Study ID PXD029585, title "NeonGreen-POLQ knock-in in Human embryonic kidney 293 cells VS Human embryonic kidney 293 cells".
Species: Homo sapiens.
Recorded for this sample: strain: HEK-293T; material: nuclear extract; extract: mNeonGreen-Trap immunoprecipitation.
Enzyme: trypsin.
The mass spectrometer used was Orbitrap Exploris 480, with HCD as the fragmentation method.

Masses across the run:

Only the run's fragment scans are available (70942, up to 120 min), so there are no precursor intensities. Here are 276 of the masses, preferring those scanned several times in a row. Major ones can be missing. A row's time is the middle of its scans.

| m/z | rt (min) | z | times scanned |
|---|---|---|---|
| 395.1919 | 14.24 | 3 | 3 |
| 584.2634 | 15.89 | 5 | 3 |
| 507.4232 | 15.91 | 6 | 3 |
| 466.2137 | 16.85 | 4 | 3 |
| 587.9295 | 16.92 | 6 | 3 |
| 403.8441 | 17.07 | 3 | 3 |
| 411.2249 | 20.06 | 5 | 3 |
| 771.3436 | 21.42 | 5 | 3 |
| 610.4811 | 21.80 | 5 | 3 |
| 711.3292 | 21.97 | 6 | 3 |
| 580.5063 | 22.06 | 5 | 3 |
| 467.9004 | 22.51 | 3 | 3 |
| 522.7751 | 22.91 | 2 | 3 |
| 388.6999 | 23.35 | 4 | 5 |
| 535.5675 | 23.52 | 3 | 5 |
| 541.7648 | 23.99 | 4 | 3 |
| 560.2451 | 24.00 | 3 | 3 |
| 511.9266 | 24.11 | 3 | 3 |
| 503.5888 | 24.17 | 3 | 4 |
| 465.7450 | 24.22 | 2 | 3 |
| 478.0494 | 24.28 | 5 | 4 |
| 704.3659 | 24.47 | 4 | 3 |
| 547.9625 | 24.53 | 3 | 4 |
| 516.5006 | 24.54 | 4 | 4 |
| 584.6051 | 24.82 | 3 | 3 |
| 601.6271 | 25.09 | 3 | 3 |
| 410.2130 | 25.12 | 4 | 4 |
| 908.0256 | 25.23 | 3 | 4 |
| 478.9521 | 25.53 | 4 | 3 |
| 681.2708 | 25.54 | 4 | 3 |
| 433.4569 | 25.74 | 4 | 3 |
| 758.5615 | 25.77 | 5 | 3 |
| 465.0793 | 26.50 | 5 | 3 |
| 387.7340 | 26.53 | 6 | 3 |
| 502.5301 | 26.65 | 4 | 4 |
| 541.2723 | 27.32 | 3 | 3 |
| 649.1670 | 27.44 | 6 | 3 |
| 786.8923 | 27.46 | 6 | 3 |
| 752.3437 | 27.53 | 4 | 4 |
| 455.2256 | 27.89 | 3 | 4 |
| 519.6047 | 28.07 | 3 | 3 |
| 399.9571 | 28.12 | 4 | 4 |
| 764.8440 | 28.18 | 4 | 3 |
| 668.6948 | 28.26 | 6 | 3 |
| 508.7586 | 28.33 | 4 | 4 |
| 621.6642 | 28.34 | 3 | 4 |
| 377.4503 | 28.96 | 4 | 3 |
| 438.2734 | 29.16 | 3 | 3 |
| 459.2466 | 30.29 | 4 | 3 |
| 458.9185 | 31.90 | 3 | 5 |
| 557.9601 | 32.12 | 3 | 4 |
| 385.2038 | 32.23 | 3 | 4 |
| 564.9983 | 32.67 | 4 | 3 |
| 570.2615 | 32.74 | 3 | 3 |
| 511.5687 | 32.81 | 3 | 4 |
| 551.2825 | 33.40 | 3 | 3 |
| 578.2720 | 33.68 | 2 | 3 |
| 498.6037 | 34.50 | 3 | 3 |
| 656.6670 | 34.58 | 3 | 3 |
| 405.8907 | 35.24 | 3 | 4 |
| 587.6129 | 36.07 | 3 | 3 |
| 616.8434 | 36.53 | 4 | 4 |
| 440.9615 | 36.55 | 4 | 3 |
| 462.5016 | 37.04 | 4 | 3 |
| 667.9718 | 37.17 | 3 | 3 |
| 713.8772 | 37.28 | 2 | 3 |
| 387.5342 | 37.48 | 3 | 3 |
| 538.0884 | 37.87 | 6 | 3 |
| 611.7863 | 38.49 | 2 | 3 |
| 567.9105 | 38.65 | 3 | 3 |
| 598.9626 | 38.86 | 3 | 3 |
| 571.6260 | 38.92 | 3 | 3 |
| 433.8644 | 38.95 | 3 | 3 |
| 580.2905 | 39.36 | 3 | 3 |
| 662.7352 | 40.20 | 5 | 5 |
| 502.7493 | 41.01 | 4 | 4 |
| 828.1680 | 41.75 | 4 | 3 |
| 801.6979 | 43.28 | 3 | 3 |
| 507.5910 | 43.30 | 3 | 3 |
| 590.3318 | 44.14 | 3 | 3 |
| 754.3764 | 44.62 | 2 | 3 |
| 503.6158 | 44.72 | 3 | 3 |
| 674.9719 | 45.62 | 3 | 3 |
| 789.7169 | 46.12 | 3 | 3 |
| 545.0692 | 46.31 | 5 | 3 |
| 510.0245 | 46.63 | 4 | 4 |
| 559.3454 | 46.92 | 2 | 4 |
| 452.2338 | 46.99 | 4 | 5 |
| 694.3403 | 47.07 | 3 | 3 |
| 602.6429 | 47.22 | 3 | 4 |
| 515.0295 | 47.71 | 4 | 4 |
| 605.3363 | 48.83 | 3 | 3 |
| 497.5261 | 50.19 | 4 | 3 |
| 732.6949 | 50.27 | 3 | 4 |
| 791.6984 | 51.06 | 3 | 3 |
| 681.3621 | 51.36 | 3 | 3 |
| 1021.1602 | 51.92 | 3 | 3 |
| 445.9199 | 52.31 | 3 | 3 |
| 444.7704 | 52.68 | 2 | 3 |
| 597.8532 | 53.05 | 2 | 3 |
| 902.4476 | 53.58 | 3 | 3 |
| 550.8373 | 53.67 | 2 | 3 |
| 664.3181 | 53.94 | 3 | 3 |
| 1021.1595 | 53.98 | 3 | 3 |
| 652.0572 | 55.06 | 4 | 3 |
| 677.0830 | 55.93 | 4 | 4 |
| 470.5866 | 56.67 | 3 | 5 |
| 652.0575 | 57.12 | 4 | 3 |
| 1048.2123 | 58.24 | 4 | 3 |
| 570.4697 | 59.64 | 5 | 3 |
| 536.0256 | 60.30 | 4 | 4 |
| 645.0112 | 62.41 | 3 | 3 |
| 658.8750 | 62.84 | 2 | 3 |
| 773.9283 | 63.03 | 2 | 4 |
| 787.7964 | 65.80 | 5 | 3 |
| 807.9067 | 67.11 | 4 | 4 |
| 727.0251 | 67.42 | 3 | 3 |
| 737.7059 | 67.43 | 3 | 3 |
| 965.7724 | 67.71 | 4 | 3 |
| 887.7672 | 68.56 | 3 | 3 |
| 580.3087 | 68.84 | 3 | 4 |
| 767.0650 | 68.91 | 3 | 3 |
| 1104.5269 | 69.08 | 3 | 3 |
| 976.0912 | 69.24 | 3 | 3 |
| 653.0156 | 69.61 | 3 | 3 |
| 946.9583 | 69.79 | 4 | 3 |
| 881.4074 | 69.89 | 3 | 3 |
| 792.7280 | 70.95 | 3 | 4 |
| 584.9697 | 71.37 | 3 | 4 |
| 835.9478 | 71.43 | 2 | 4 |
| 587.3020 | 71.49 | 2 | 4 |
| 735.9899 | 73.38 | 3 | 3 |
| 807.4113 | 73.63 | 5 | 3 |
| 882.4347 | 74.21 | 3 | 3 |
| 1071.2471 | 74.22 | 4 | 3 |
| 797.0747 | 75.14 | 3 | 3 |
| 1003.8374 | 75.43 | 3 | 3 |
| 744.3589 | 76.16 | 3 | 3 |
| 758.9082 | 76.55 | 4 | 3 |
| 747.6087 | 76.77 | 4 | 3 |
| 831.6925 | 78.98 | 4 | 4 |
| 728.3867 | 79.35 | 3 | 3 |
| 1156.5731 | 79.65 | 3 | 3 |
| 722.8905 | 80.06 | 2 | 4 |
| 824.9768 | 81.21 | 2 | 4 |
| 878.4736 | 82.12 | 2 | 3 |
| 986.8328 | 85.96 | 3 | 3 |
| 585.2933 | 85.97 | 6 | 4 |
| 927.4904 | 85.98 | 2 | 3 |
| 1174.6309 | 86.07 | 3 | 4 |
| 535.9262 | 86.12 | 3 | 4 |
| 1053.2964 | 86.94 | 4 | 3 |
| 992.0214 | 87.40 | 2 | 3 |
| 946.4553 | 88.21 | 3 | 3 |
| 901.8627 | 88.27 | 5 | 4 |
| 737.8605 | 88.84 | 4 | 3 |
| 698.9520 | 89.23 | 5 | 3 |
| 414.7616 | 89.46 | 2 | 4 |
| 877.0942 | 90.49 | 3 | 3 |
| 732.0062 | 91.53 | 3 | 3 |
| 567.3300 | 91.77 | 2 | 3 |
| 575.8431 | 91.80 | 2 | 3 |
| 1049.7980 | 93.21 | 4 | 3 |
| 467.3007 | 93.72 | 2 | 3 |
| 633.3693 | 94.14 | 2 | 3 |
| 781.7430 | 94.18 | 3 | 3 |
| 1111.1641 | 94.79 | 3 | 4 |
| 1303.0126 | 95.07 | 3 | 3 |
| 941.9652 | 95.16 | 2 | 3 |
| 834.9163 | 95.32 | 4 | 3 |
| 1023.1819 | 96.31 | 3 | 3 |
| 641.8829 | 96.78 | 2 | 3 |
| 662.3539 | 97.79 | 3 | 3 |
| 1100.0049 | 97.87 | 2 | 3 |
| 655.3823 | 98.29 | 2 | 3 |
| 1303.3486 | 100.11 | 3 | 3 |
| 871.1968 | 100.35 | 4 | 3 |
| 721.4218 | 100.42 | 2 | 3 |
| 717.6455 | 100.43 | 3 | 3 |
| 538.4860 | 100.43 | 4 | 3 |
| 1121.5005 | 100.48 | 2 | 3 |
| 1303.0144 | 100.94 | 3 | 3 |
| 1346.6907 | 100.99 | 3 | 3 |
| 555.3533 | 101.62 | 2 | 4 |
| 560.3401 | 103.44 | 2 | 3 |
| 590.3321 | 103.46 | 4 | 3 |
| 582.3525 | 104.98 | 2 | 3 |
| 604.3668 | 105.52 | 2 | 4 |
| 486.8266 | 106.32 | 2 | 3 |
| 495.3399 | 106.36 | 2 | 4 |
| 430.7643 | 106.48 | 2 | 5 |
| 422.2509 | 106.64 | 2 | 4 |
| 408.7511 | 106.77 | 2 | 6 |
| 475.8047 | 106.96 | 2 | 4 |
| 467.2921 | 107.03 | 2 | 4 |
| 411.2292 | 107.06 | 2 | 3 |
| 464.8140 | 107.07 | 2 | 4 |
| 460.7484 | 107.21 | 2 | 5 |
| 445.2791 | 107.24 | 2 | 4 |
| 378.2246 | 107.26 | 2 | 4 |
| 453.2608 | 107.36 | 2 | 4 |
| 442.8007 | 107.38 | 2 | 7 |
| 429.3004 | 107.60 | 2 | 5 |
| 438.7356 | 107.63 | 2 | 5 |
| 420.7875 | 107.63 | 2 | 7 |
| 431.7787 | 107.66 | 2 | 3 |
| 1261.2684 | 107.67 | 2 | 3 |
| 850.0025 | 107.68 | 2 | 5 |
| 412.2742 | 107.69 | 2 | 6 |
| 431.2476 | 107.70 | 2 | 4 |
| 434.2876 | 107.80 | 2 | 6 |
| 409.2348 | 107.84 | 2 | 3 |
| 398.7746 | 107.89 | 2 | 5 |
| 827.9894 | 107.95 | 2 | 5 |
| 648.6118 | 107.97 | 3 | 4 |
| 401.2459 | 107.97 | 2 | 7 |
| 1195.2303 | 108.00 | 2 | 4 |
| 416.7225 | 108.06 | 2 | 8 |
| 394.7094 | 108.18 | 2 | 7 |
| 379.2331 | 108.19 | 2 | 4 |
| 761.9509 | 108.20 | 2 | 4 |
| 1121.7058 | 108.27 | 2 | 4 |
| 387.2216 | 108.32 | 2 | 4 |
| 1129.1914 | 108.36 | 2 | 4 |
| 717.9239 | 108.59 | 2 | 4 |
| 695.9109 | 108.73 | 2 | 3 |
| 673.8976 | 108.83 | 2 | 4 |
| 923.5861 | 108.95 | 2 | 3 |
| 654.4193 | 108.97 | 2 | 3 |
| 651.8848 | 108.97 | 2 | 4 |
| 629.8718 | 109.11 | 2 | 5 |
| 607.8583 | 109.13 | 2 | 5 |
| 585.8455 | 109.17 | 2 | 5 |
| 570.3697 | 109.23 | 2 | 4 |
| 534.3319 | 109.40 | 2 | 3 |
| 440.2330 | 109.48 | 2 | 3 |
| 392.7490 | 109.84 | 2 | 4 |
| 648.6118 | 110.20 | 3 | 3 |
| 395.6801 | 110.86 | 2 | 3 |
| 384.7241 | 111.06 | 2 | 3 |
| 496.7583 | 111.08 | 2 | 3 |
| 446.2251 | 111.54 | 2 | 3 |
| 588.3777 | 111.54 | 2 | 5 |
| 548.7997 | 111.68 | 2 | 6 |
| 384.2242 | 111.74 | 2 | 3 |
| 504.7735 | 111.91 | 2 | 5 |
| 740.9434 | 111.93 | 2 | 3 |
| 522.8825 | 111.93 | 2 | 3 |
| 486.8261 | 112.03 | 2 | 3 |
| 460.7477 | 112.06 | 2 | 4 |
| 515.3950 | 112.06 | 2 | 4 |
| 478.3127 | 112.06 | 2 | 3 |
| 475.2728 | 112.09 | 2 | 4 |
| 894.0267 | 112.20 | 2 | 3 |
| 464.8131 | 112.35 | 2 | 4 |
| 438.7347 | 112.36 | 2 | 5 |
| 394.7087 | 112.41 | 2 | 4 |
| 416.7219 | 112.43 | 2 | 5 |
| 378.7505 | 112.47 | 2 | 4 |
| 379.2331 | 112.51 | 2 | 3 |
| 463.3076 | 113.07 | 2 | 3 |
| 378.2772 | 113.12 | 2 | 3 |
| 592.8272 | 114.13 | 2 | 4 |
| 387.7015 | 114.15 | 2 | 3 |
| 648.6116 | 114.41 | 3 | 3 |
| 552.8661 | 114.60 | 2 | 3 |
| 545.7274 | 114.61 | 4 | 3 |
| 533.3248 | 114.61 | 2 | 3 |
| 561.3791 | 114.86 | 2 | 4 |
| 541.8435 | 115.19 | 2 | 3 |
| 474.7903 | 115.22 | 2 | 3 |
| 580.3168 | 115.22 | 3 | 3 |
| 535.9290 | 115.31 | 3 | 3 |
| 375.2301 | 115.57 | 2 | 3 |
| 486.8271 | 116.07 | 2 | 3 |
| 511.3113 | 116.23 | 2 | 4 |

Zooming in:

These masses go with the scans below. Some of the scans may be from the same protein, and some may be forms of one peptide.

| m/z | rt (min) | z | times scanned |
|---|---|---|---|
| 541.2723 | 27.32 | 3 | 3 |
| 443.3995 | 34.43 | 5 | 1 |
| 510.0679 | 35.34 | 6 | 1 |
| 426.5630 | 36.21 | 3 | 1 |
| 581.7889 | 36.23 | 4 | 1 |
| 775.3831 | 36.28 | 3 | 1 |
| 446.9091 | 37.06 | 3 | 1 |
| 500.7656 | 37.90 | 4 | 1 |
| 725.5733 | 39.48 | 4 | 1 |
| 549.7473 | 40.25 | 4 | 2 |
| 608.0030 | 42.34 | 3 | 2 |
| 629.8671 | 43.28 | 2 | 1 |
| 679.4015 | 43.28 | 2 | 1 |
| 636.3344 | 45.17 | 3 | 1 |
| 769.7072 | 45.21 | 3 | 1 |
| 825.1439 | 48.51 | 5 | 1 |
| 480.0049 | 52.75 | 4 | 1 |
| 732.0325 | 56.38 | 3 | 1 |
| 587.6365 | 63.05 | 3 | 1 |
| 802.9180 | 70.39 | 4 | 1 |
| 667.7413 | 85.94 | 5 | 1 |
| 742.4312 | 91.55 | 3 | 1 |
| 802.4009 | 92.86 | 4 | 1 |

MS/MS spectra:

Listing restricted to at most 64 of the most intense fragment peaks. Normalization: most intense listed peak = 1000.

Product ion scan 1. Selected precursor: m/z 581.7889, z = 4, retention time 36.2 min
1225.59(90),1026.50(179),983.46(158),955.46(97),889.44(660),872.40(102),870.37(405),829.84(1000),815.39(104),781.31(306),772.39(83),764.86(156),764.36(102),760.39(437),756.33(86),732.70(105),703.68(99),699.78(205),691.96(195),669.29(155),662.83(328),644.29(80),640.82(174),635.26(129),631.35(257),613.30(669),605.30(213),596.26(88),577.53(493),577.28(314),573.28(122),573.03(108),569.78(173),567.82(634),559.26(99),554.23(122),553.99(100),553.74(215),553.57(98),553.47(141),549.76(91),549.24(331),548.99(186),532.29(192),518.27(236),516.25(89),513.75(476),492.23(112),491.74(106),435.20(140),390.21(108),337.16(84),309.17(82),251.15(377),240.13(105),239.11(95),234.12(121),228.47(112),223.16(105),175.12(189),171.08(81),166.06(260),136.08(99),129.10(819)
Rank 1: QSAERNSNLVGAAHEELQQSR
Confidence in the match: confident, 99%
From: Prelamin-A/C (LMNA, P02545)
Fragment ions: 175.12 = y1, 390.21 = y3, 518.27 = y4, 631.35 = y5, 760.39 = y6, 889.44 = y7, 1026.50 = y8, 513.75 = y8²⁺, 1225.59 = y11, 613.30 = y11²⁺, 662.83 = y12²⁺, 703.68 = y19³⁺, 732.70 = y20³⁺, 872.40 = y7-NH3, 669.29 = b6-NH3, 756.33 = b7-NH3, 870.37 = b8-NH3, 435.20 = b8-H2O²⁺, 983.46 = b9-NH3, 491.74 = b9-H2O²⁺, 492.23 = b9-NH3²⁺, 569.78 = b11-H2O²⁺, 605.30 = b12-H2O²⁺, 640.82 = b13-H2O²⁺, 577.28 = precursor-H2O⁴⁺, 577.53 = precursor-NH3⁴⁺, 337.16 = int. GAAH

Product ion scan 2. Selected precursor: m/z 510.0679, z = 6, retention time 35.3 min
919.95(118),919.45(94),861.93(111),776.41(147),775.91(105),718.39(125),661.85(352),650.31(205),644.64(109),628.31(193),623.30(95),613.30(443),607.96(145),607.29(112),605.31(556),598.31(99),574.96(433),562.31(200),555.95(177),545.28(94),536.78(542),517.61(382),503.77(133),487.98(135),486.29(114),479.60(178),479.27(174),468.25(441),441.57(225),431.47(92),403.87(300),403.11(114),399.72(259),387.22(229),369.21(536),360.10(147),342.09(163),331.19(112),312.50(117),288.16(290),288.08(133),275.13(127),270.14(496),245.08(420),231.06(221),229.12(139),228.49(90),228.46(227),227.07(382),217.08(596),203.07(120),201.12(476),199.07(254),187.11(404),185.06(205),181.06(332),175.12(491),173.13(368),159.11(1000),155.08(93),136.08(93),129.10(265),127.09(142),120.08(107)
Rank 1: SVTVVEDDEDEDGDDLLHHHHVSGSRR
Confidence in the match: confident, 99%
From: a variant or close relative of Prelamin-A/C (LMNA, P02545)
Fragment ions: 175.12 = y1, 562.31 = y5, 331.19 = y6²⁺, 399.72 = y7²⁺, 468.25 = y8²⁺, 312.50 = y8³⁺, 536.78 = y9²⁺, 605.31 = y10²⁺, 403.87 = y10³⁺, 661.85 = y11²⁺, 441.57 = y11³⁺, 718.39 = y12²⁺, 479.27 = y12³⁺, 775.91 = y13²⁺, 517.61 = y13³⁺, 555.95 = y14³⁺, 861.93 = y15²⁺, 574.96 = y15³⁺, 919.45 = y16²⁺, 613.30 = y16³⁺, 187.11 = b2, 288.16 = b3, 387.22 = b4, 486.29 = b5, 545.28 = y5-NH3, 270.14 = b3-H2O, 369.21 = b4-H2O, 159.11 = a2, 173.13 = int. VT-CO, 201.12 = int. VT, 203.07 = int. DD-CO, 217.08 = int. ED-CO, 227.07 = int. ED-H2O, 229.12 = int. VE, 231.06 = int. DD, 245.08 = int. ED, 275.13 = int. HH, 288.08 = int. DGD, 342.09 = int. EDD-H2O, 360.10 = int. EDD, 403.11 = int. DGDD, 479.60 = y12³⁺ isotope, 776.41 = y13²⁺ isotope, 919.95 = y16²⁺ isotope

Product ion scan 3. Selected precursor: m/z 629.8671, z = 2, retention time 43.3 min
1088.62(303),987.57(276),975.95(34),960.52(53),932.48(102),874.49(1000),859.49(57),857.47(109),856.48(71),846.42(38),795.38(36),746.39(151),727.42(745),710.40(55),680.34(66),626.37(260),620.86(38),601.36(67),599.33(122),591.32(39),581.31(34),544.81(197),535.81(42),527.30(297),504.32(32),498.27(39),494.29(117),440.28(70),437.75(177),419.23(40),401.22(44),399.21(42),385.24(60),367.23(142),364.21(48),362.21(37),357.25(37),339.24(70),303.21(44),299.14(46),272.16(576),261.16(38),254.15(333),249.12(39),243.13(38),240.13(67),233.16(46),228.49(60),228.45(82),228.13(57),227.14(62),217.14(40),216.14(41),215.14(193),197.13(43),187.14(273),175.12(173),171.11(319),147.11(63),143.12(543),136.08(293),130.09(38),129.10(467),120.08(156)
Rank 1: GITLFTVSHRK
Confidence in the match: confident, 99%
From: ATP-binding cassette sub-family D member 3 (ABCD3, P28288)
Fragment ions: 147.11 = y1, 303.21 = y2, 440.28 = y3, 527.30 = y4, 626.37 = y5, 727.42 = y6, 364.21 = y6²⁺, 874.49 = y7, 437.75 = y7²⁺, 987.57 = y8, 494.29 = y8²⁺, 1088.62 = y9, 544.81 = y9²⁺, 601.36 = y10²⁺, 171.11 = b2, 272.16 = b3, 385.24 = b4, 129.10 = y1-H2O, 130.09 = y1-NH3, 856.48 = y7-H2O, 857.47 = y7-NH3, 535.81 = y9-H2O²⁺, 254.15 = b3-H2O, 367.23 = b4-H2O, 143.12 = a2, 357.25 = a4, 620.86 = precursor-H2O²⁺, 187.14 = int. IT-CO, 197.13 = int. IT-H2O, 215.14 = int. IT, 233.16 = int. LF-CO, 249.12 = int. FT, 261.16 = int. LF, 362.21 = int. TLF, 120.08 = immonium F

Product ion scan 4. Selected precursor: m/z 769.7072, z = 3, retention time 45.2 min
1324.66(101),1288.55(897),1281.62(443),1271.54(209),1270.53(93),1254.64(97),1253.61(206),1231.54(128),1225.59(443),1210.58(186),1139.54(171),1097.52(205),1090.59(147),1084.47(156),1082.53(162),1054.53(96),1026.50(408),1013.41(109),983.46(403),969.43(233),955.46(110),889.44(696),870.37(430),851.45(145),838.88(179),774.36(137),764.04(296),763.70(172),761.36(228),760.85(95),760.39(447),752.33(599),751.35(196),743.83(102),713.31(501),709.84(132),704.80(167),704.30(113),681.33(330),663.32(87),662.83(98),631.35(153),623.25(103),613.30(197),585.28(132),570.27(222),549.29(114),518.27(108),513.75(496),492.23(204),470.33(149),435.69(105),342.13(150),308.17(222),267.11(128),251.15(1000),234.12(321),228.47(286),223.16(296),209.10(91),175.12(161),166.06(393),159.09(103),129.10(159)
Relative to scan 1, the neutral mass is about 17.03 Da lighter. Shared peaks include that scan's y5, y6, y7, y8, y8²⁺, y11, y11²⁺ and y12²⁺.
Rank 1: (-17.03)-QSAERNSNLVGAAHEELQQSR
Confidence in the match: confident, 99%
From: Prelamin-A/C (LMNA, P02545)
Fragment ions: 175.12 = y1, 518.27 = y4, 631.35 = y5, 760.39 = y6, 889.44 = y7, 1026.50 = y8, 513.75 = y8²⁺, 1097.52 = y9, 1225.59 = y11, 613.30 = y11²⁺, 1324.66 = y12, 662.83 = y12²⁺, 870.37 = b8, 435.69 = b8²⁺, 983.46 = b9, 492.23 = b9²⁺, 1082.53 = b10, 1139.54 = b11, 570.27 = b11²⁺, 1210.58 = b12, 1281.62 = b13, 709.84 = b14²⁺, 774.36 = b15²⁺, 838.88 = b16²⁺, 955.46 = a9, 1054.53 = a10, 1253.61 = a13, 763.70 = precursor-H2O³⁺, 764.04 = precursor-NH3³⁺, 209.10 = int. AH, 267.11 = int. HE

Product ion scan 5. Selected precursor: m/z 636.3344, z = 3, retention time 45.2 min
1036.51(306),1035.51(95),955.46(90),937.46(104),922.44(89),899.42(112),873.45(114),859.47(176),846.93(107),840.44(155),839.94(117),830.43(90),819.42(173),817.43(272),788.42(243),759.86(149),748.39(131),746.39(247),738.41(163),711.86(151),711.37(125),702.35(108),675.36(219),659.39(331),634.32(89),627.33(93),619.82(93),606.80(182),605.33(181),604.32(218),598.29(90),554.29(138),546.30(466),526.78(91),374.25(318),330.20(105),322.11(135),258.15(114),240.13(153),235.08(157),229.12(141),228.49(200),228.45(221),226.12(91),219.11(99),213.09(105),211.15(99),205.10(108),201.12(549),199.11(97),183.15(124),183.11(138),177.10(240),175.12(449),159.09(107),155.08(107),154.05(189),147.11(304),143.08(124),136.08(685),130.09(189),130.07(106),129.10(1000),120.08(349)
Rank 1: EVSGIKAAYEAELGDARK
Confidence in the match: probable, 90%
From: Prelamin-A/C (LMNA, P02545)
Fragment ions: 147.11 = y1, 374.25 = y3, 546.30 = y5, 659.39 = y6, 330.20 = y6²⁺, 788.42 = y7, 859.47 = y8, 711.37 = y13²⁺, 839.94 = y16²⁺, 229.12 = b2, 129.10 = y1-H2O, 130.09 = y1-NH3, 738.41 = b8-H2O, 201.12 = a2, 240.13 = int. SGI-H2O, 258.15 = int. SGI, 136.08 = immonium Y, 711.86 = y13²⁺ isotope, 840.44 = y16²⁺ isotope
Probably co-isolated: SM(+15.99)SMAAAGGAFRP/2 at m/z 635.29, with 235.08 = b2, 322.11 = b3, 604.32 = y6, 675.36 = y7, 746.39 = y8, 817.43 = y9

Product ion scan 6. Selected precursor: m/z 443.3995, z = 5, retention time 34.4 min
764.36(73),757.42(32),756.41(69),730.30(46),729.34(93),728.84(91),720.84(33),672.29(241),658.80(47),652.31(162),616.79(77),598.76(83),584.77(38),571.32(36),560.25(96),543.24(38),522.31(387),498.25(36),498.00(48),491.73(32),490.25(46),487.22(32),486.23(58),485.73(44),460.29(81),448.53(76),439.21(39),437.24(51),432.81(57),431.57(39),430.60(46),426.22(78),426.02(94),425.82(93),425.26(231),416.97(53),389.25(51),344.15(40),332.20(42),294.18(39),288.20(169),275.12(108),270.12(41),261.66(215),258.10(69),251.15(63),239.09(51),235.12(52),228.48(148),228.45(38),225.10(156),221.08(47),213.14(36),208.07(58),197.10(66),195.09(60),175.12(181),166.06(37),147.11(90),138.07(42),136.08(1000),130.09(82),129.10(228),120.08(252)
Rank 1: HHEYYLHM(+15.99)DGRGNYEFK as its M+1 isotope
Confidence in the match: possible, 55%
From: ATP-binding cassette sub-family D member 3 (ABCD3, P28288), if the peptide is right
Fragment ions: 147.11 = y1, 294.18 = y2, 485.73 = y8²⁺, 543.24 = y9²⁺, 275.12 = b2, 138.07 = b2²⁺, 730.30 = b5, 129.10 = y1-H2O, 130.09 = y1-NH3, 120.08 = immonium F, 136.08 = immonium Y, 486.23 = y8²⁺ isotope

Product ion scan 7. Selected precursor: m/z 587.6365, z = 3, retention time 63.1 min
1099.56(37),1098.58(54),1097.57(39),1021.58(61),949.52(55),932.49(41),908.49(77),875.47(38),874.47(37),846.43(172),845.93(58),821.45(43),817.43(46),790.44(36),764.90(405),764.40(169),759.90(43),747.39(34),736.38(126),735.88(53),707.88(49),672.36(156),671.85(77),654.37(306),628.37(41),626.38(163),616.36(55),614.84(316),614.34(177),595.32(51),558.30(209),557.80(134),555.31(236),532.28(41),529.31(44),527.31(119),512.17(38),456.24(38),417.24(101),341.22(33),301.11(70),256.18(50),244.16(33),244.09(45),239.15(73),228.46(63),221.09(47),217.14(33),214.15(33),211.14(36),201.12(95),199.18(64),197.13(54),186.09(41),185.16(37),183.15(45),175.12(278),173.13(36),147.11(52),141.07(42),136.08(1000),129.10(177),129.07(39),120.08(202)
Rank 1: QNGDDPLLTYRFPPK
Confidence in the match: confident, 99%
From: Prelamin-A/C (LMNA, P02545)
Fragment ions: 147.11 = y1, 244.16 = y2, 341.22 = y3, 908.49 = y7, 1021.58 = y8, 616.36 = y10²⁺, 759.90 = y13²⁺, 129.10 = y1-H2O, 512.17 = b5-H2O, 120.08 = immonium F, 136.08 = immonium Y
Probably co-isolated: VRPCVVYGGADIGQQIRDLER/4 at m/z 586.81, with 175.12 = y1, 256.18 = b2, 417.24 = y3, 456.24 = b4, 555.31 = b5, 654.37 = b6

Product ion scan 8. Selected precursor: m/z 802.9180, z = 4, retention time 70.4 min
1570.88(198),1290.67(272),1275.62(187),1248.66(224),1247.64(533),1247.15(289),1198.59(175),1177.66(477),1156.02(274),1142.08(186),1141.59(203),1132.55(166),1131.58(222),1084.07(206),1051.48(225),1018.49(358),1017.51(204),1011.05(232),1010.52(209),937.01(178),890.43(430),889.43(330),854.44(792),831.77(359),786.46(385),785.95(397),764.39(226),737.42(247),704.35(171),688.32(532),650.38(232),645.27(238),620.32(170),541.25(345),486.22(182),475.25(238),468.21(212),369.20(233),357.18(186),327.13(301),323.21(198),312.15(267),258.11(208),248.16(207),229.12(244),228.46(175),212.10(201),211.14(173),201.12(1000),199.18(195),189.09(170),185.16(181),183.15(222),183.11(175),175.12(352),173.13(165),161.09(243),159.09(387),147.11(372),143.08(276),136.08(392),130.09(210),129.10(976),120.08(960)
Rank 1: EVTSSVLPNDFFSTNPPKAPIIPHSGSIEK
Confidence in the match: probable, 90%
From: Zinc finger protein 830 (ZNF830, Q96NB3)
Fragment ions: 147.11 = y1, 620.32 = y6, 854.44 = y8, 1177.66 = y11, 737.42 = y14²⁺, 1570.88 = y15, 785.95 = y15²⁺, 937.01 = y18²⁺, 1084.07 = y20²⁺, 1141.59 = y21²⁺, 1247.15 = y23²⁺, 831.77 = y23³⁺, 229.12 = b2, 129.10 = y1-H2O, 130.09 = y1-NH3, 312.15 = b3-H2O, 486.22 = b5-H2O, 201.12 = a2, 323.21 = int. PPK, 327.13 = int. PND, 120.08 = immonium F

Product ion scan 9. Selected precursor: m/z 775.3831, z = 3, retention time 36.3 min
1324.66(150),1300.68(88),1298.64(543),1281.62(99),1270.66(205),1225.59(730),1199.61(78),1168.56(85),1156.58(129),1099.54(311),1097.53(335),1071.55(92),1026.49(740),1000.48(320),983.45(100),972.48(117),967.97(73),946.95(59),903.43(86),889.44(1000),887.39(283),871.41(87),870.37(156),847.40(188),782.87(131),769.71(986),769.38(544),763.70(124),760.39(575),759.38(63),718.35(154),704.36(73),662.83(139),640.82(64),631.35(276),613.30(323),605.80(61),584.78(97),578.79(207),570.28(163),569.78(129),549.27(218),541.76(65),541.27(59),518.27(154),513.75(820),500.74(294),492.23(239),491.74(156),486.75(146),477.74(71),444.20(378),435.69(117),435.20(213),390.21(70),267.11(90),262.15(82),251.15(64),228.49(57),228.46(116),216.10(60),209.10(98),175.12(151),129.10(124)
The same neutral mass as scan 1, at another charge and at about the same time. Shared peaks include scan 1's y5, y6, y7, y8, y8²⁺, y11, y11²⁺ and y12²⁺.
Rank 1: QSAERNSNLVGAAHEELQQSR
Confidence in the match: confident, 99%
From: Prelamin-A/C (LMNA, P02545)
Fragment ions: 175.12 = y1, 262.15 = y2, 390.21 = y3, 518.27 = y4, 631.35 = y5, 760.39 = y6, 889.44 = y7, 1026.49 = y8, 513.75 = y8²⁺, 1097.53 = y9, 549.27 = y9²⁺, 1168.56 = y10, 584.78 = y10²⁺, 1225.59 = y11, 613.30 = y11²⁺, 1324.66 = y12, 662.83 = y12²⁺, 216.10 = b2, 887.39 = b8, 444.20 = b8²⁺, 1000.48 = b9, 500.74 = b9²⁺, 1099.54 = b10, 1156.58 = b11, 578.79 = b11²⁺, 1298.64 = b13, 718.35 = b14²⁺, 782.87 = b15²⁺, 847.40 = b16²⁺, 967.97 = b18²⁺, 870.37 = b8-NH3, 435.20 = b8-H2O²⁺, 435.69 = b8-NH3²⁺, 983.45 = b9-NH3, 491.74 = b9-H2O²⁺, 492.23 = b9-NH3²⁺, 541.27 = b10-H2O²⁺, 541.76 = b10-NH3²⁺, 569.78 = b11-H2O²⁺, 570.28 = b11-NH3²⁺, 605.80 = b12-NH3²⁺, 1281.62 = b13-NH3, 640.82 = b13-H2O²⁺, 972.48 = a9, 1071.55 = a10, 1270.66 = a13, 769.38 = precursor-H2O³⁺, 769.71 = precursor-NH3³⁺, 209.10 = int. AH, 267.11 = int. HE

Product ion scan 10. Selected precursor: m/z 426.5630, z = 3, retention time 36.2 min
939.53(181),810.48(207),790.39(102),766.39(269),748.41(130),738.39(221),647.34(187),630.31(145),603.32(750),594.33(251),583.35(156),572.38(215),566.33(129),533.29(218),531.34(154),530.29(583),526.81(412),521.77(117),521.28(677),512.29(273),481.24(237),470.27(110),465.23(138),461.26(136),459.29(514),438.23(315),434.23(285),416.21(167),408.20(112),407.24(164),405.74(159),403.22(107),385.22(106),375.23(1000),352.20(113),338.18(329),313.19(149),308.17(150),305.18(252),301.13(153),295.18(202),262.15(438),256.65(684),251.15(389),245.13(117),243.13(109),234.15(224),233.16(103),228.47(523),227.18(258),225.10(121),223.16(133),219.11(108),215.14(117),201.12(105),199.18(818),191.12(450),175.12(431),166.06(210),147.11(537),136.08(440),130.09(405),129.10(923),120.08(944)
Rank 1: AFIRDYHLSR
Confidence in the match: confident, 99%
From: Transcription factor IIIA (GTF3A, Q92664)
Fragment ions: 175.12 = y1, 262.15 = y2, 375.23 = y3, 512.29 = y4, 256.65 = y4²⁺, 338.18 = y5²⁺, 790.39 = y6, 530.29 = y8²⁺, 219.11 = b2, 603.32 = b5, 766.39 = b6, 245.13 = y2-NH3, 465.23 = y7-NH3²⁺, 521.28 = y8-H2O²⁺, 521.77 = y8-NH3²⁺, 191.12 = a2, 738.39 = a6, 201.12 = int. LS, 223.16 = int. HL-CO, 251.15 = int. HL, 301.13 = int. YH, 385.22 = int. IRD, 120.08 = immonium F, 136.08 = immonium Y

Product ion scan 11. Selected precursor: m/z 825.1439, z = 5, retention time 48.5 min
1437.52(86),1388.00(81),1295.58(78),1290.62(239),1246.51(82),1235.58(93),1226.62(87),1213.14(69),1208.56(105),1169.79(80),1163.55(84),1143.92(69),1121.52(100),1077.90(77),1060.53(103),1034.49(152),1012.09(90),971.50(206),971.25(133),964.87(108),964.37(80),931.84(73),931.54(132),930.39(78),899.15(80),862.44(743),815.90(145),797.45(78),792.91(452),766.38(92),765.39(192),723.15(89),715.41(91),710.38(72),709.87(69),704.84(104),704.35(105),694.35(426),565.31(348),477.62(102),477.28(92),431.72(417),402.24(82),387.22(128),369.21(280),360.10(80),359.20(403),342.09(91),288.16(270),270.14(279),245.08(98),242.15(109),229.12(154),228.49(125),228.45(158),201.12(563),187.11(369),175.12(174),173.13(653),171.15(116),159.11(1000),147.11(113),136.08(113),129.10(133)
Rank 1: SVTVVEDDEDEDGDDLLHHHHGSHC(+47.98)SSSGDPAEYNLR
Confidence in the match: unlikely, 30%
From: Prelamin-A/C (LMNA, P02545), if the peptide is right
Fragment ions: 175.12 = y1, 402.24 = y3, 565.31 = y4, 694.35 = y5, 765.39 = y6, 862.44 = y7, 431.72 = y7²⁺, 1034.49 = y9, 1121.52 = y10, 1208.56 = y11, 1295.58 = y12, 930.39 = y25³⁺, 1169.79 = y31³⁺, 187.11 = b2, 288.16 = b3, 387.22 = b4, 270.14 = b3-H2O, 369.21 = b4-H2O, 159.11 = a2, 173.13 = int. VT-CO, 201.12 = int. VT, 229.12 = int. VE, 245.08 = int. ED, 342.09 = int. EDD-H2O, 360.10 = int. EDD, 136.08 = immonium Y

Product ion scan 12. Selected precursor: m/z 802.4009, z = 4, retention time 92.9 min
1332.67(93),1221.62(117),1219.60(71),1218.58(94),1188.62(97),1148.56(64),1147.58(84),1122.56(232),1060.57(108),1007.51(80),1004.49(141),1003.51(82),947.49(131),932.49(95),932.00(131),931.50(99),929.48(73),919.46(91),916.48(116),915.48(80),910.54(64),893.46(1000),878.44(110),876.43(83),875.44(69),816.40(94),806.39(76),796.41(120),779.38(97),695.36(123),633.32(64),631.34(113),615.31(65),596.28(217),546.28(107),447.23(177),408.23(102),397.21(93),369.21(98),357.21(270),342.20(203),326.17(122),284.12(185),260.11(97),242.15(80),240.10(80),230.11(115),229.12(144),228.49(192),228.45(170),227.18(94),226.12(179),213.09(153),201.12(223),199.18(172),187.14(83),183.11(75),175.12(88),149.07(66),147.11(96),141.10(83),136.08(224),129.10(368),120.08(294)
Rank 1: MQQQLDEYQELLDIKLALDMEIHAYR
Confidence in the match: possible, 60%
From: Prelamin-A/C (LMNA, P02545), if the peptide is right
Fragment ions: 175.12 = y1, 546.28 = y4, 919.46 = y7, 1218.58 = y10, 260.11 = b2, 136.08 = immonium Y

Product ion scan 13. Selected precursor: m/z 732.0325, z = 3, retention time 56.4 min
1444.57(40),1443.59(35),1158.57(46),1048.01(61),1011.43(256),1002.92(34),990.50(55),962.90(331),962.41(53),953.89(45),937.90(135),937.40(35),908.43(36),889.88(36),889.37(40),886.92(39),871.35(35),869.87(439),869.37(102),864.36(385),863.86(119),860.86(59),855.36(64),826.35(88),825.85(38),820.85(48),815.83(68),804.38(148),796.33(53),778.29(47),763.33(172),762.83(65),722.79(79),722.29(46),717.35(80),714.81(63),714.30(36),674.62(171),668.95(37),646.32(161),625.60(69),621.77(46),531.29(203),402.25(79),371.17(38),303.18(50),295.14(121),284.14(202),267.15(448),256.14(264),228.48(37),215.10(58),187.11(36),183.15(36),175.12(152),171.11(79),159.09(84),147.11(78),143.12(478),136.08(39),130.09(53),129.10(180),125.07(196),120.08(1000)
Rank 1: VDAENRLQTMKEELDFQK
Confidence in the match: probable, 90%
From: Prelamin-A/C (LMNA, P02545)
Fragment ions: 147.11 = y1, 908.43 = y7, 990.50 = y16²⁺, 1048.01 = y17²⁺, 215.10 = b2, 1158.57 = b10, 886.92 = b15²⁺, 129.10 = y1-H2O, 130.09 = y1-NH3, 187.11 = a2, 120.08 = immonium F

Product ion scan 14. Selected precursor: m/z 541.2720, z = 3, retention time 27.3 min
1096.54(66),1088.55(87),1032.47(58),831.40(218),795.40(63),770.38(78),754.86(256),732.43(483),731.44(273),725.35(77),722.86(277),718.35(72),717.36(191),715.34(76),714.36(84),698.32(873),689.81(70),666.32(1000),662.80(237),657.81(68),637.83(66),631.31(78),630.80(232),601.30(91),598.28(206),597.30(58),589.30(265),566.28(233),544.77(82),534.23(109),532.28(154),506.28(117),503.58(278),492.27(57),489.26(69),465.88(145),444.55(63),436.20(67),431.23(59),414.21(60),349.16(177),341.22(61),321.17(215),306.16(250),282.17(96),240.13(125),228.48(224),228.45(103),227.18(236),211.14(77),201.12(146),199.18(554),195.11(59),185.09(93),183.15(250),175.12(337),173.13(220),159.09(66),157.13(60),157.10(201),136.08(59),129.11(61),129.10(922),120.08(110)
Rank 1: LLAEKEREM(+15.99)AEMR
Confidence in the match: probable, 90%
Close rivals: LLAEKEREMAEM(+15.99)R - unlikely, 5%
The doubt is over which residue is modified.
From: Prelamin-A/C (LMNA, P02545)
Fragment ions (best match): 175.12 = y1, 306.16 = y2, 534.23 = y8²⁺, 598.28 = y9²⁺, 662.80 = y10²⁺, 698.32 = y11²⁺, 465.88 = y11³⁺, 754.86 = y12²⁺, 503.58 = y12³⁺, 227.18 = b2, 566.28 = y9-CH4SO²⁺, 630.80 = y10-CH4SO²⁺, 666.32 = y11-CH4SO²⁺, 689.81 = y11-NH3²⁺, 722.86 = y12-CH4SO²⁺, 715.34 = b12-H2O²⁺, 199.18 = a2, 129.11 = immonium R

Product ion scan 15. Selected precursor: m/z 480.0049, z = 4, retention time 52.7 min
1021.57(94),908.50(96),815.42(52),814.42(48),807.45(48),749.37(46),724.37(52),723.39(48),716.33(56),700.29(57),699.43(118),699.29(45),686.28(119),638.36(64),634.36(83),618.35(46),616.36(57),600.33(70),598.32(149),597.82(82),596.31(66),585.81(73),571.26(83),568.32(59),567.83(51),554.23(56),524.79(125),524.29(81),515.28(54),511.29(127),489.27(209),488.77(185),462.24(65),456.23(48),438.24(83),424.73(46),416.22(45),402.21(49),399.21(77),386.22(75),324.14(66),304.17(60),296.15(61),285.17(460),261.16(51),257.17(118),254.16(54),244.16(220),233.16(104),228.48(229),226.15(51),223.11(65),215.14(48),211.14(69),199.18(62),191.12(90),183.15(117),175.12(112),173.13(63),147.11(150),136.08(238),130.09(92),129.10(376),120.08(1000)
Compared with scan 7, this peptide measures about 156.10 Da heavier. The peaks in common include scan 7's y1, y2, y7, y8 and y10²⁺.
Rank 1: RQNGDDPLLTYRFPPK
Confidence in the match: confident, 99%
From: Prelamin-A/C (LMNA, P02545)
Fragment ions: 147.11 = y1, 244.16 = y2, 807.45 = y6, 908.50 = y7, 1021.57 = y8, 511.29 = y8²⁺, 567.83 = y9²⁺, 616.36 = y10²⁺, 285.17 = b2, 399.21 = b3, 456.23 = b4, 571.26 = b5, 686.28 = b6, 129.10 = y1-H2O, 130.09 = y1-NH3, 226.15 = y2-H2O, 554.23 = b5-NH3, 257.17 = a2, 183.15 = int. PL-CO, 211.14 = int. PL, 215.14 = int. LT, 120.08 = immonium F, 136.08 = immonium Y

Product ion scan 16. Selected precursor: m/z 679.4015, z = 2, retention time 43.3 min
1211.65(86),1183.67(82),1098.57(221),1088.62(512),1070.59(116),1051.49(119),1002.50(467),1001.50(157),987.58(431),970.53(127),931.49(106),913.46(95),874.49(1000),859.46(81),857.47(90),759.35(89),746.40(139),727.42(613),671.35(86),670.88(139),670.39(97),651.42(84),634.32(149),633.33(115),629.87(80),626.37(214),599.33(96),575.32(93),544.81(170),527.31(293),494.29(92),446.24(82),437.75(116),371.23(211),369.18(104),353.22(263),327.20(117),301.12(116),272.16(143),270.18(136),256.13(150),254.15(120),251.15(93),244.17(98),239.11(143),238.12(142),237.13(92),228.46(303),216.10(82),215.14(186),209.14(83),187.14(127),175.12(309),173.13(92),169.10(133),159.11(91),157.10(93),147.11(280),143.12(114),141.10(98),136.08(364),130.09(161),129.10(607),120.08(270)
Compared with scan 3, the neutral mass is about 99.07 Da heavier. Recurring here: that scan's y5, y6, y7, y7²⁺, y8, y8²⁺, y9 and y9²⁺. Shifted by that mass: scan 3's b2 to 270.18 (b3 here), b3 to 371.23 (b4 here).
Rank 1: VGITLFTVSHRK
Confidence in the match: confident, 99%
From: ATP-binding cassette sub-family D member 3 (ABCD3, P28288)
Fragment ions: 147.11 = y1, 527.31 = y4, 626.37 = y5, 727.42 = y6, 874.49 = y7, 437.75 = y7²⁺, 987.58 = y8, 494.29 = y8²⁺, 1088.62 = y9, 544.81 = y9²⁺, 629.87 = y11²⁺, 157.10 = b2, 270.18 = b3, 371.23 = b4, 130.09 = y1-NH3, 857.47 = y7-NH3, 353.22 = b4-H2O, 129.10 = a2, 187.14 = int. IT-CO, 215.14 = int. IT, 254.15 = int. GIT-H2O, 272.16 = int. GIT, 120.08 = immonium F

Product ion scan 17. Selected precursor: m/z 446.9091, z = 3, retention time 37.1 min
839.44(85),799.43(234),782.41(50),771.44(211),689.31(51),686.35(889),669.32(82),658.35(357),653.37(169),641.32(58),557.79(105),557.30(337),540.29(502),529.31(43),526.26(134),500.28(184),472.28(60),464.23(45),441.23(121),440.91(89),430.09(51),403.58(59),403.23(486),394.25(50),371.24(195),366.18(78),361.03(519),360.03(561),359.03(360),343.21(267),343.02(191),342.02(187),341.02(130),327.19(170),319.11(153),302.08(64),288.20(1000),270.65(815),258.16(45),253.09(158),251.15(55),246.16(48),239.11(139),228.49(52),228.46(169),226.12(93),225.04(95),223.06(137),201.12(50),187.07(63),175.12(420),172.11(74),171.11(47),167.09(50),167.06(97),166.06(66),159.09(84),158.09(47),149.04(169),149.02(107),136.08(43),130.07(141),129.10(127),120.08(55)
Rank 1: RTLEGELHDLR
Confidence in the match: confident, 99%
From: Prelamin-A/C (LMNA, P02545)
Fragment ions: 175.12 = y1, 288.20 = y2, 403.23 = y3, 540.29 = y4, 270.65 = y4²⁺, 653.37 = y5, 327.19 = y5²⁺, 782.41 = y6, 839.44 = y7, 258.16 = b2, 371.24 = b3, 500.28 = b4, 557.30 = b5, 686.35 = b6, 799.43 = b7, 526.26 = b9²⁺, 158.09 = y1-NH3, 669.32 = b6-NH3, 472.28 = a4, 529.31 = a5, 658.35 = a6, 771.44 = a7, 440.91 = precursor-H2O³⁺, 441.23 = precursor-NH3³⁺, 187.07 = int. EG, 251.15 = int. LH, 253.09 = int. HD, 366.18 = int. LHD

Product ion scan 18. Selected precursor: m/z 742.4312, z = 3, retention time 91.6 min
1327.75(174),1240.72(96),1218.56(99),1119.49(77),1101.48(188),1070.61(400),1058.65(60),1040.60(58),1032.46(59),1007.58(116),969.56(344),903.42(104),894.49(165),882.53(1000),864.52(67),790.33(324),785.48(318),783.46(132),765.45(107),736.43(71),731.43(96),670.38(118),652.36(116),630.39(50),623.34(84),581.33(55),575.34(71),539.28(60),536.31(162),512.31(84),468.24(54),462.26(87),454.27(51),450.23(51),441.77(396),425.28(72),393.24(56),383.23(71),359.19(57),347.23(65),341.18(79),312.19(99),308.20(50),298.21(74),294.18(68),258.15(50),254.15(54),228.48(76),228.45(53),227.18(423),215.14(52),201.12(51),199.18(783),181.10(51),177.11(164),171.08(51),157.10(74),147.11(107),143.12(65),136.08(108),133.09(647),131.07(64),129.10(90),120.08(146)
Rank 1: IGVELTGRTLADLTLLDSPIK
Confidence in the match: probable, 90%
From: Apolipoprotein B-100 (APOB, P04114)
Fragment ions: 147.11 = y1, 785.48 = y7, 393.24 = y7²⁺, 512.31 = b5, 670.38 = b7, 1040.60 = b10, 129.10 = y1-H2O, 969.56 = y18-H2O²⁺, 652.36 = b7-H2O, 143.12 = a2, 736.43 = precursor-H2O³⁺
Probably co-isolated: RQSSESDIESVIYTIEAVAK/3 at m/z 742.38, with 630.39 = y6, 731.43 = y7, 790.33 = b7, 894.49 = y8, 903.42 = b8, 1007.58 = y9, 1032.46 = b9, 1119.49 = b10, 1218.56 = b11

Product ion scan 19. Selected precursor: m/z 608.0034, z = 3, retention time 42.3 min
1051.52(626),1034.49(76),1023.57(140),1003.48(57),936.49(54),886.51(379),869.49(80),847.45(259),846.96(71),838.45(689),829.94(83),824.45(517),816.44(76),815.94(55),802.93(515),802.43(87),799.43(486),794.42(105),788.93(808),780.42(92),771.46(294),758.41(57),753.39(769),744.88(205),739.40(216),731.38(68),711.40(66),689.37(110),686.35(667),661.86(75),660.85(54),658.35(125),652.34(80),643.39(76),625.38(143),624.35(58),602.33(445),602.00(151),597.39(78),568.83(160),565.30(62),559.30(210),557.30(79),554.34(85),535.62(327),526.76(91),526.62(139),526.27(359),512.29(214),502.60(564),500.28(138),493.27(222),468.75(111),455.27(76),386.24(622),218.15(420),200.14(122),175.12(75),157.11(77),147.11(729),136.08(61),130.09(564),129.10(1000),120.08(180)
Against scan 17, this peptide measures about 483.28 Da heavier. Recurring here: that scan's b4, b5, b6 and b7. Moved by the same mass, divided by the ion's charge: scan 17's y3 to 886.51 (y8 here), y4 to 1023.57 (y9 here), y4²⁺ to 512.29 (y9²⁺ here), y5²⁺ to 568.83 (y10²⁺ here).
Rank 1: RTLEGELHDLRGQVAK
Confidence in the match: confident, 99%
From: Prelamin-A/C (LMNA, P02545)
Fragment ions: 147.11 = y1, 218.15 = y2, 386.24 = y7²⁺, 886.51 = y8, 1023.57 = y9, 512.29 = y9²⁺, 568.83 = y10²⁺, 661.86 = y12²⁺, 500.28 = b4, 557.30 = b5, 686.35 = b6, 799.43 = b7, 936.49 = b8, 468.75 = b8²⁺, 1051.52 = b9, 660.85 = b11²⁺, 689.37 = b12²⁺, 753.39 = b13²⁺, 802.93 = b14²⁺, 838.45 = b15²⁺, 129.10 = y1-H2O, 130.09 = y1-NH3, 200.14 = y2-H2O, 869.49 = y8-NH3, 624.35 = y11-H2O²⁺, 824.45 = y15-H2O²⁺, 1034.49 = b9-NH3, 652.34 = b11-NH3²⁺, 744.88 = b13-NH3²⁺, 794.42 = b14-NH3²⁺, 829.94 = b15-NH3²⁺, 658.35 = a6, 602.00 = precursor-H2O³⁺, 602.33 = precursor-NH3³⁺, 455.27 = int. LRGQ

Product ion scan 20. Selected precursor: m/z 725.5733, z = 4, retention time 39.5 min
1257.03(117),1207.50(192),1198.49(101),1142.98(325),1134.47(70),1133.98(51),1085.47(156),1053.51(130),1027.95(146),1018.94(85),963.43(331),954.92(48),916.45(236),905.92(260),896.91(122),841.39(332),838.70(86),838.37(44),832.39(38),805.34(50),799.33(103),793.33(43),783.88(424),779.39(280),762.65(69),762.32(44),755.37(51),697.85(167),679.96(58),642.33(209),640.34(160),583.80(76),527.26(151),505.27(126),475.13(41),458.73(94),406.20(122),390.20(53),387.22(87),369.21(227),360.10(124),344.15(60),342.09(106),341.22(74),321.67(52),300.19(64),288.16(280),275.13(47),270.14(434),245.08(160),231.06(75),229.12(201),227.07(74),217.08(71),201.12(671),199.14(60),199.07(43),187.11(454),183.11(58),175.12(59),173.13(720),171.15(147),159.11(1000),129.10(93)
Compared with scan 2, the neutral mass is about 156.10 Da lighter. Shared peaks include that scan's b2, b3, b4 and y1. Shifted by that mass, divided by the ion's charge: scan 2's y5 to 406.20 (y4 here), y7²⁺ to 321.67 (y6²⁺ here), y8²⁺ to 390.20 (y7²⁺ here), y9²⁺ to 458.73 (y8²⁺ here), y10²⁺ to 527.26 (y9²⁺ here).
Rank 1: SVTVVEDDEDEDGDDLLHHHHVSGSR
Confidence in the match: confident, 99%
From: a variant or close relative of Prelamin-A/C (LMNA, P02545)
Fragment ions: 175.12 = y1, 406.20 = y4, 505.27 = y5, 642.33 = y6, 321.67 = y6²⁺, 779.39 = y7, 390.20 = y7²⁺, 916.45 = y8, 458.73 = y8²⁺, 1053.51 = y9, 527.26 = y9²⁺, 583.80 = y10²⁺, 640.34 = y11²⁺, 697.85 = y12²⁺, 755.37 = y13²⁺, 783.88 = y14²⁺, 841.39 = y15²⁺, 905.92 = y16²⁺, 963.43 = y17²⁺, 1027.95 = y18²⁺, 1085.47 = y19²⁺, 1142.98 = y20²⁺, 762.32 = y20³⁺, 1207.50 = y21²⁺, 805.34 = y21³⁺, 1257.03 = y22²⁺, 187.11 = b2, 288.16 = b3, 387.22 = b4, 832.39 = y15-H2O²⁺, 896.91 = y16-H2O²⁺, 954.92 = y17-NH3²⁺, 1018.94 = y18-H2O²⁺, 1134.47 = y20-NH3²⁺, 1198.49 = y21-H2O²⁺, 270.14 = b3-H2O, 369.21 = b4-H2O, 159.11 = a2, 171.15 = int. VV-CO, 173.13 = int. VT-CO, 183.11 = int. VT-H2O, 199.14 = int. VV, 201.12 = int. VT, 217.08 = int. ED-CO, 227.07 = int. ED-H2O, 229.12 = int. VE, 231.06 = int. DD, 245.08 = int. ED, 275.13 = int. HH, 300.19 = int. VTV, 342.09 = int. EDD-H2O, 344.15 = int. VED, 360.10 = int. EDD, 475.13 = int. DDED, 762.65 = y20³⁺ isotope

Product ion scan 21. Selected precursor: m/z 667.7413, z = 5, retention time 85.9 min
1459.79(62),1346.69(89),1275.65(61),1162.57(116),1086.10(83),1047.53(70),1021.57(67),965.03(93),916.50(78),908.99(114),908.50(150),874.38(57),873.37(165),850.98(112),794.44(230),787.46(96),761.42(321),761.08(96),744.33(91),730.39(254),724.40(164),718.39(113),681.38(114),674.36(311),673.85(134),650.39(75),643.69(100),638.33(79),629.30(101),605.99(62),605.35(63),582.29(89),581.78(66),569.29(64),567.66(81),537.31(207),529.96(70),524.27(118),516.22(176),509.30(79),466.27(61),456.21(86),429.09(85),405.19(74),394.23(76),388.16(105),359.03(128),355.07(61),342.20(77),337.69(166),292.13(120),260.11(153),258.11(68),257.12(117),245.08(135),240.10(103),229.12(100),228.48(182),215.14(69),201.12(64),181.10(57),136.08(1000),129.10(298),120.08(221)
Rank 1: MQQQLDEYQELLDIKLALDMEIHAYRK
Confidence in the match: confident, 99%
From: Prelamin-A/C (LMNA, P02545)
Fragment ions: 466.27 = y3, 537.31 = y4, 674.36 = y5, 337.69 = y5²⁺, 787.46 = y6, 394.23 = y6²⁺, 916.50 = y7, 1047.53 = y8, 524.27 = y8²⁺, 1162.57 = y9, 581.78 = y9²⁺, 1275.65 = y10, 638.33 = y10²⁺, 1346.69 = y11, 673.85 = y11²⁺, 1459.79 = y12, 730.39 = y12²⁺, 794.44 = y13²⁺, 529.96 = y13³⁺, 850.98 = y14²⁺, 567.66 = y14³⁺, 908.50 = y15²⁺, 605.99 = y15³⁺, 965.03 = y16²⁺, 643.69 = y16³⁺, 1021.57 = y17²⁺, 681.38 = y17³⁺, 1086.10 = y18²⁺, 724.40 = y18³⁺, 260.11 = b2, 388.16 = b3, 516.22 = b4, 629.30 = b5, 744.33 = b6, 873.37 = b7, 129.10 = y1-H2O, 201.12 = int. LD-CO, 229.12 = int. LD, 240.10 = int. QE-H2O, 245.08 = int. DE, 257.12 = int. QQ, 258.11 = int. QE, 292.13 = int. YQ, 342.20 = int. LLD, 136.08 = immonium Y, 582.29 = y9²⁺ isotope

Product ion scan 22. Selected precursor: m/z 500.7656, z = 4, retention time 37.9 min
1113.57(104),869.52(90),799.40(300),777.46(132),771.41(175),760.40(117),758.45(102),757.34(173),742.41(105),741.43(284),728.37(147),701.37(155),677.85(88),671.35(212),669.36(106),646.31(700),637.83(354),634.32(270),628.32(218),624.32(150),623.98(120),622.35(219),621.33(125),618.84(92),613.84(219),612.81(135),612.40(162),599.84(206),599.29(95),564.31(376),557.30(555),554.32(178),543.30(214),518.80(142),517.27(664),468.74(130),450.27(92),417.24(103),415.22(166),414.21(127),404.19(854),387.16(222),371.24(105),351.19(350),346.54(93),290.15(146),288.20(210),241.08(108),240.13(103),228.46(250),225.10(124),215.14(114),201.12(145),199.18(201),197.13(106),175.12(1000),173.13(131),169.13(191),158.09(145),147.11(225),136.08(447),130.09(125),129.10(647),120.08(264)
Rank 1: ITRLQEKEDLQELNDR
Confidence in the match: confident, 99%
From: Prelamin-A/C (LMNA, P02545)
Fragment ions: 175.12 = y1, 290.15 = y2, 404.19 = y3, 517.27 = y4, 646.31 = y5, 215.14 = b2, 371.24 = b3, 741.43 = b6, 869.52 = b7, 557.30 = b9²⁺, 613.84 = b10²⁺, 158.09 = y1-NH3, 387.16 = y3-NH3, 757.34 = y6-NH3, 197.13 = b2-H2O, 669.36 = b11-NH3²⁺

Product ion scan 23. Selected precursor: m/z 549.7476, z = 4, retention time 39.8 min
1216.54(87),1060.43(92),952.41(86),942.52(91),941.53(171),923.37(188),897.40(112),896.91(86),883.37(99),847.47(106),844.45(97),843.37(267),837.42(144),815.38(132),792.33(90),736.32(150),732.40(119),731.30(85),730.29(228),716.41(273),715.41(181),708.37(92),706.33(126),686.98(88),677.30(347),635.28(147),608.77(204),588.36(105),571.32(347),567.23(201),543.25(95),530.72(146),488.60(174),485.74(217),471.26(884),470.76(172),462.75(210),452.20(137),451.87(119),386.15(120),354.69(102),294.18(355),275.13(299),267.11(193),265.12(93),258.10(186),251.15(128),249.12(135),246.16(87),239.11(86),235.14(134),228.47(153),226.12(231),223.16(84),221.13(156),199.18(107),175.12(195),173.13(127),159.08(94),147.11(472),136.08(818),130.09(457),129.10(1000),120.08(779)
Rank 1: HHEYYLHMDGRGNYEFK
Confidence in the match: confident, 99%
From: ATP-binding cassette sub-family D member 3 (ABCD3, P28288)
Fragment ions: 147.11 = y1, 294.18 = y2, 485.74 = y8²⁺, 543.25 = y9²⁺, 1216.54 = y10, 608.77 = y10²⁺, 677.30 = y11²⁺, 451.87 = y11³⁺, 815.38 = y13²⁺, 896.91 = y14²⁺, 686.98 = y16³⁺, 275.13 = b2, 567.23 = b4, 730.29 = b5, 843.37 = b6, 129.10 = y1-H2O, 130.09 = y1-NH3, 952.41 = y15-H2O²⁺, 386.15 = b3-H2O, 223.16 = int. LH-CO, 239.11 = int. HE-CO, 251.15 = int. LH, 267.11 = int. HE, 120.08 = immonium F, 136.08 = immonium Y, 452.20 = y11³⁺ isotope

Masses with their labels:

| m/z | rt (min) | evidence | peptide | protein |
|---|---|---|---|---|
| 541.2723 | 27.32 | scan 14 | LLAEKEREM(+15.99)AEMR (site uncertain) | LMNA |
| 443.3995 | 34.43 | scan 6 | HHEYYLHM(+15.99)DGRGNYEFK as its M+1 isotope (uncertain) | ABCD3, if the peptide is right |
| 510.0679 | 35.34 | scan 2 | SVTVVEDDEDEDGDDLLHHHHVSGSRR | a variant or close relative of LMNA |
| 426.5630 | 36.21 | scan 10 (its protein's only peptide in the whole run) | AFIRDYHLSR | GTF3A (rests on one peptide) |
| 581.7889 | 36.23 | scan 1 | QSAERNSNLVGAAHEELQQSR | LMNA |
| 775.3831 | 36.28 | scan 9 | QSAERNSNLVGAAHEELQQSR | LMNA |
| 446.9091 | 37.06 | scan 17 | RTLEGELHDLR | LMNA |
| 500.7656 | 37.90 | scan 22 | ITRLQEKEDLQELNDR | LMNA |
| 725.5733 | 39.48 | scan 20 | SVTVVEDDEDEDGDDLLHHHHVSGSR | a variant or close relative of LMNA |
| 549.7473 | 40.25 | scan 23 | HHEYYLHMDGRGNYEFK | ABCD3 |
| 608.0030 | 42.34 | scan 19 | RTLEGELHDLRGQVAK | LMNA |
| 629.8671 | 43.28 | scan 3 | GITLFTVSHRK | ABCD3 |
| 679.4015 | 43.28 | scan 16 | VGITLFTVSHRK | ABCD3 |
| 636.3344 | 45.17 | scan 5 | EVSGIKAAYEAELGDARK | LMNA |
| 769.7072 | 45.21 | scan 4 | (-17.03)-QSAERNSNLVGAAHEELQQSR | LMNA |
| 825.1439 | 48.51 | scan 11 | SVTVVEDDEDEDGDDLLHHHHGSHC(+47.98)SSSGDPAEYNLR (only a guess) | LMNA, if the peptide is right |
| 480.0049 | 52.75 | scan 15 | RQNGDDPLLTYRFPPK | LMNA |
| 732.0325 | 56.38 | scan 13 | VDAENRLQTMKEELDFQK | LMNA |
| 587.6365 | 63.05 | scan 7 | QNGDDPLLTYRFPPK | LMNA |
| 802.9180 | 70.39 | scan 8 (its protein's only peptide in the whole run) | EVTSSVLPNDFFSTNPPKAPIIPHSGSIEK | ZNF830 (rests on one peptide) |
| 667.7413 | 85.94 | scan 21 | MQQQLDEYQELLDIKLALDMEIHAYRK | LMNA |
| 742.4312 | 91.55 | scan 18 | IGVELTGRTLADLTLLDSPIK | APOB |
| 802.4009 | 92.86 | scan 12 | MQQQLDEYQELLDIKLALDMEIHAYR (uncertain) | LMNA, if the peptide is right |

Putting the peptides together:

- Scans 1, 2, 4, 5, 7, 9, 13, 14, 15, 17, 19, 20, 21 and 22: 12 peptides of Prelamin-A/C (LMNA, P02545) or of its close relatives. Scans 11 and 12 may belong here too.
- Scans 3, 16 and 23: 3 peptides of ATP-binding cassette sub-family D member 3 (ABCD3, P28288). These scans cover residues 616-627 and 632-648 of its 659 residues. Scan 6 may belong here too.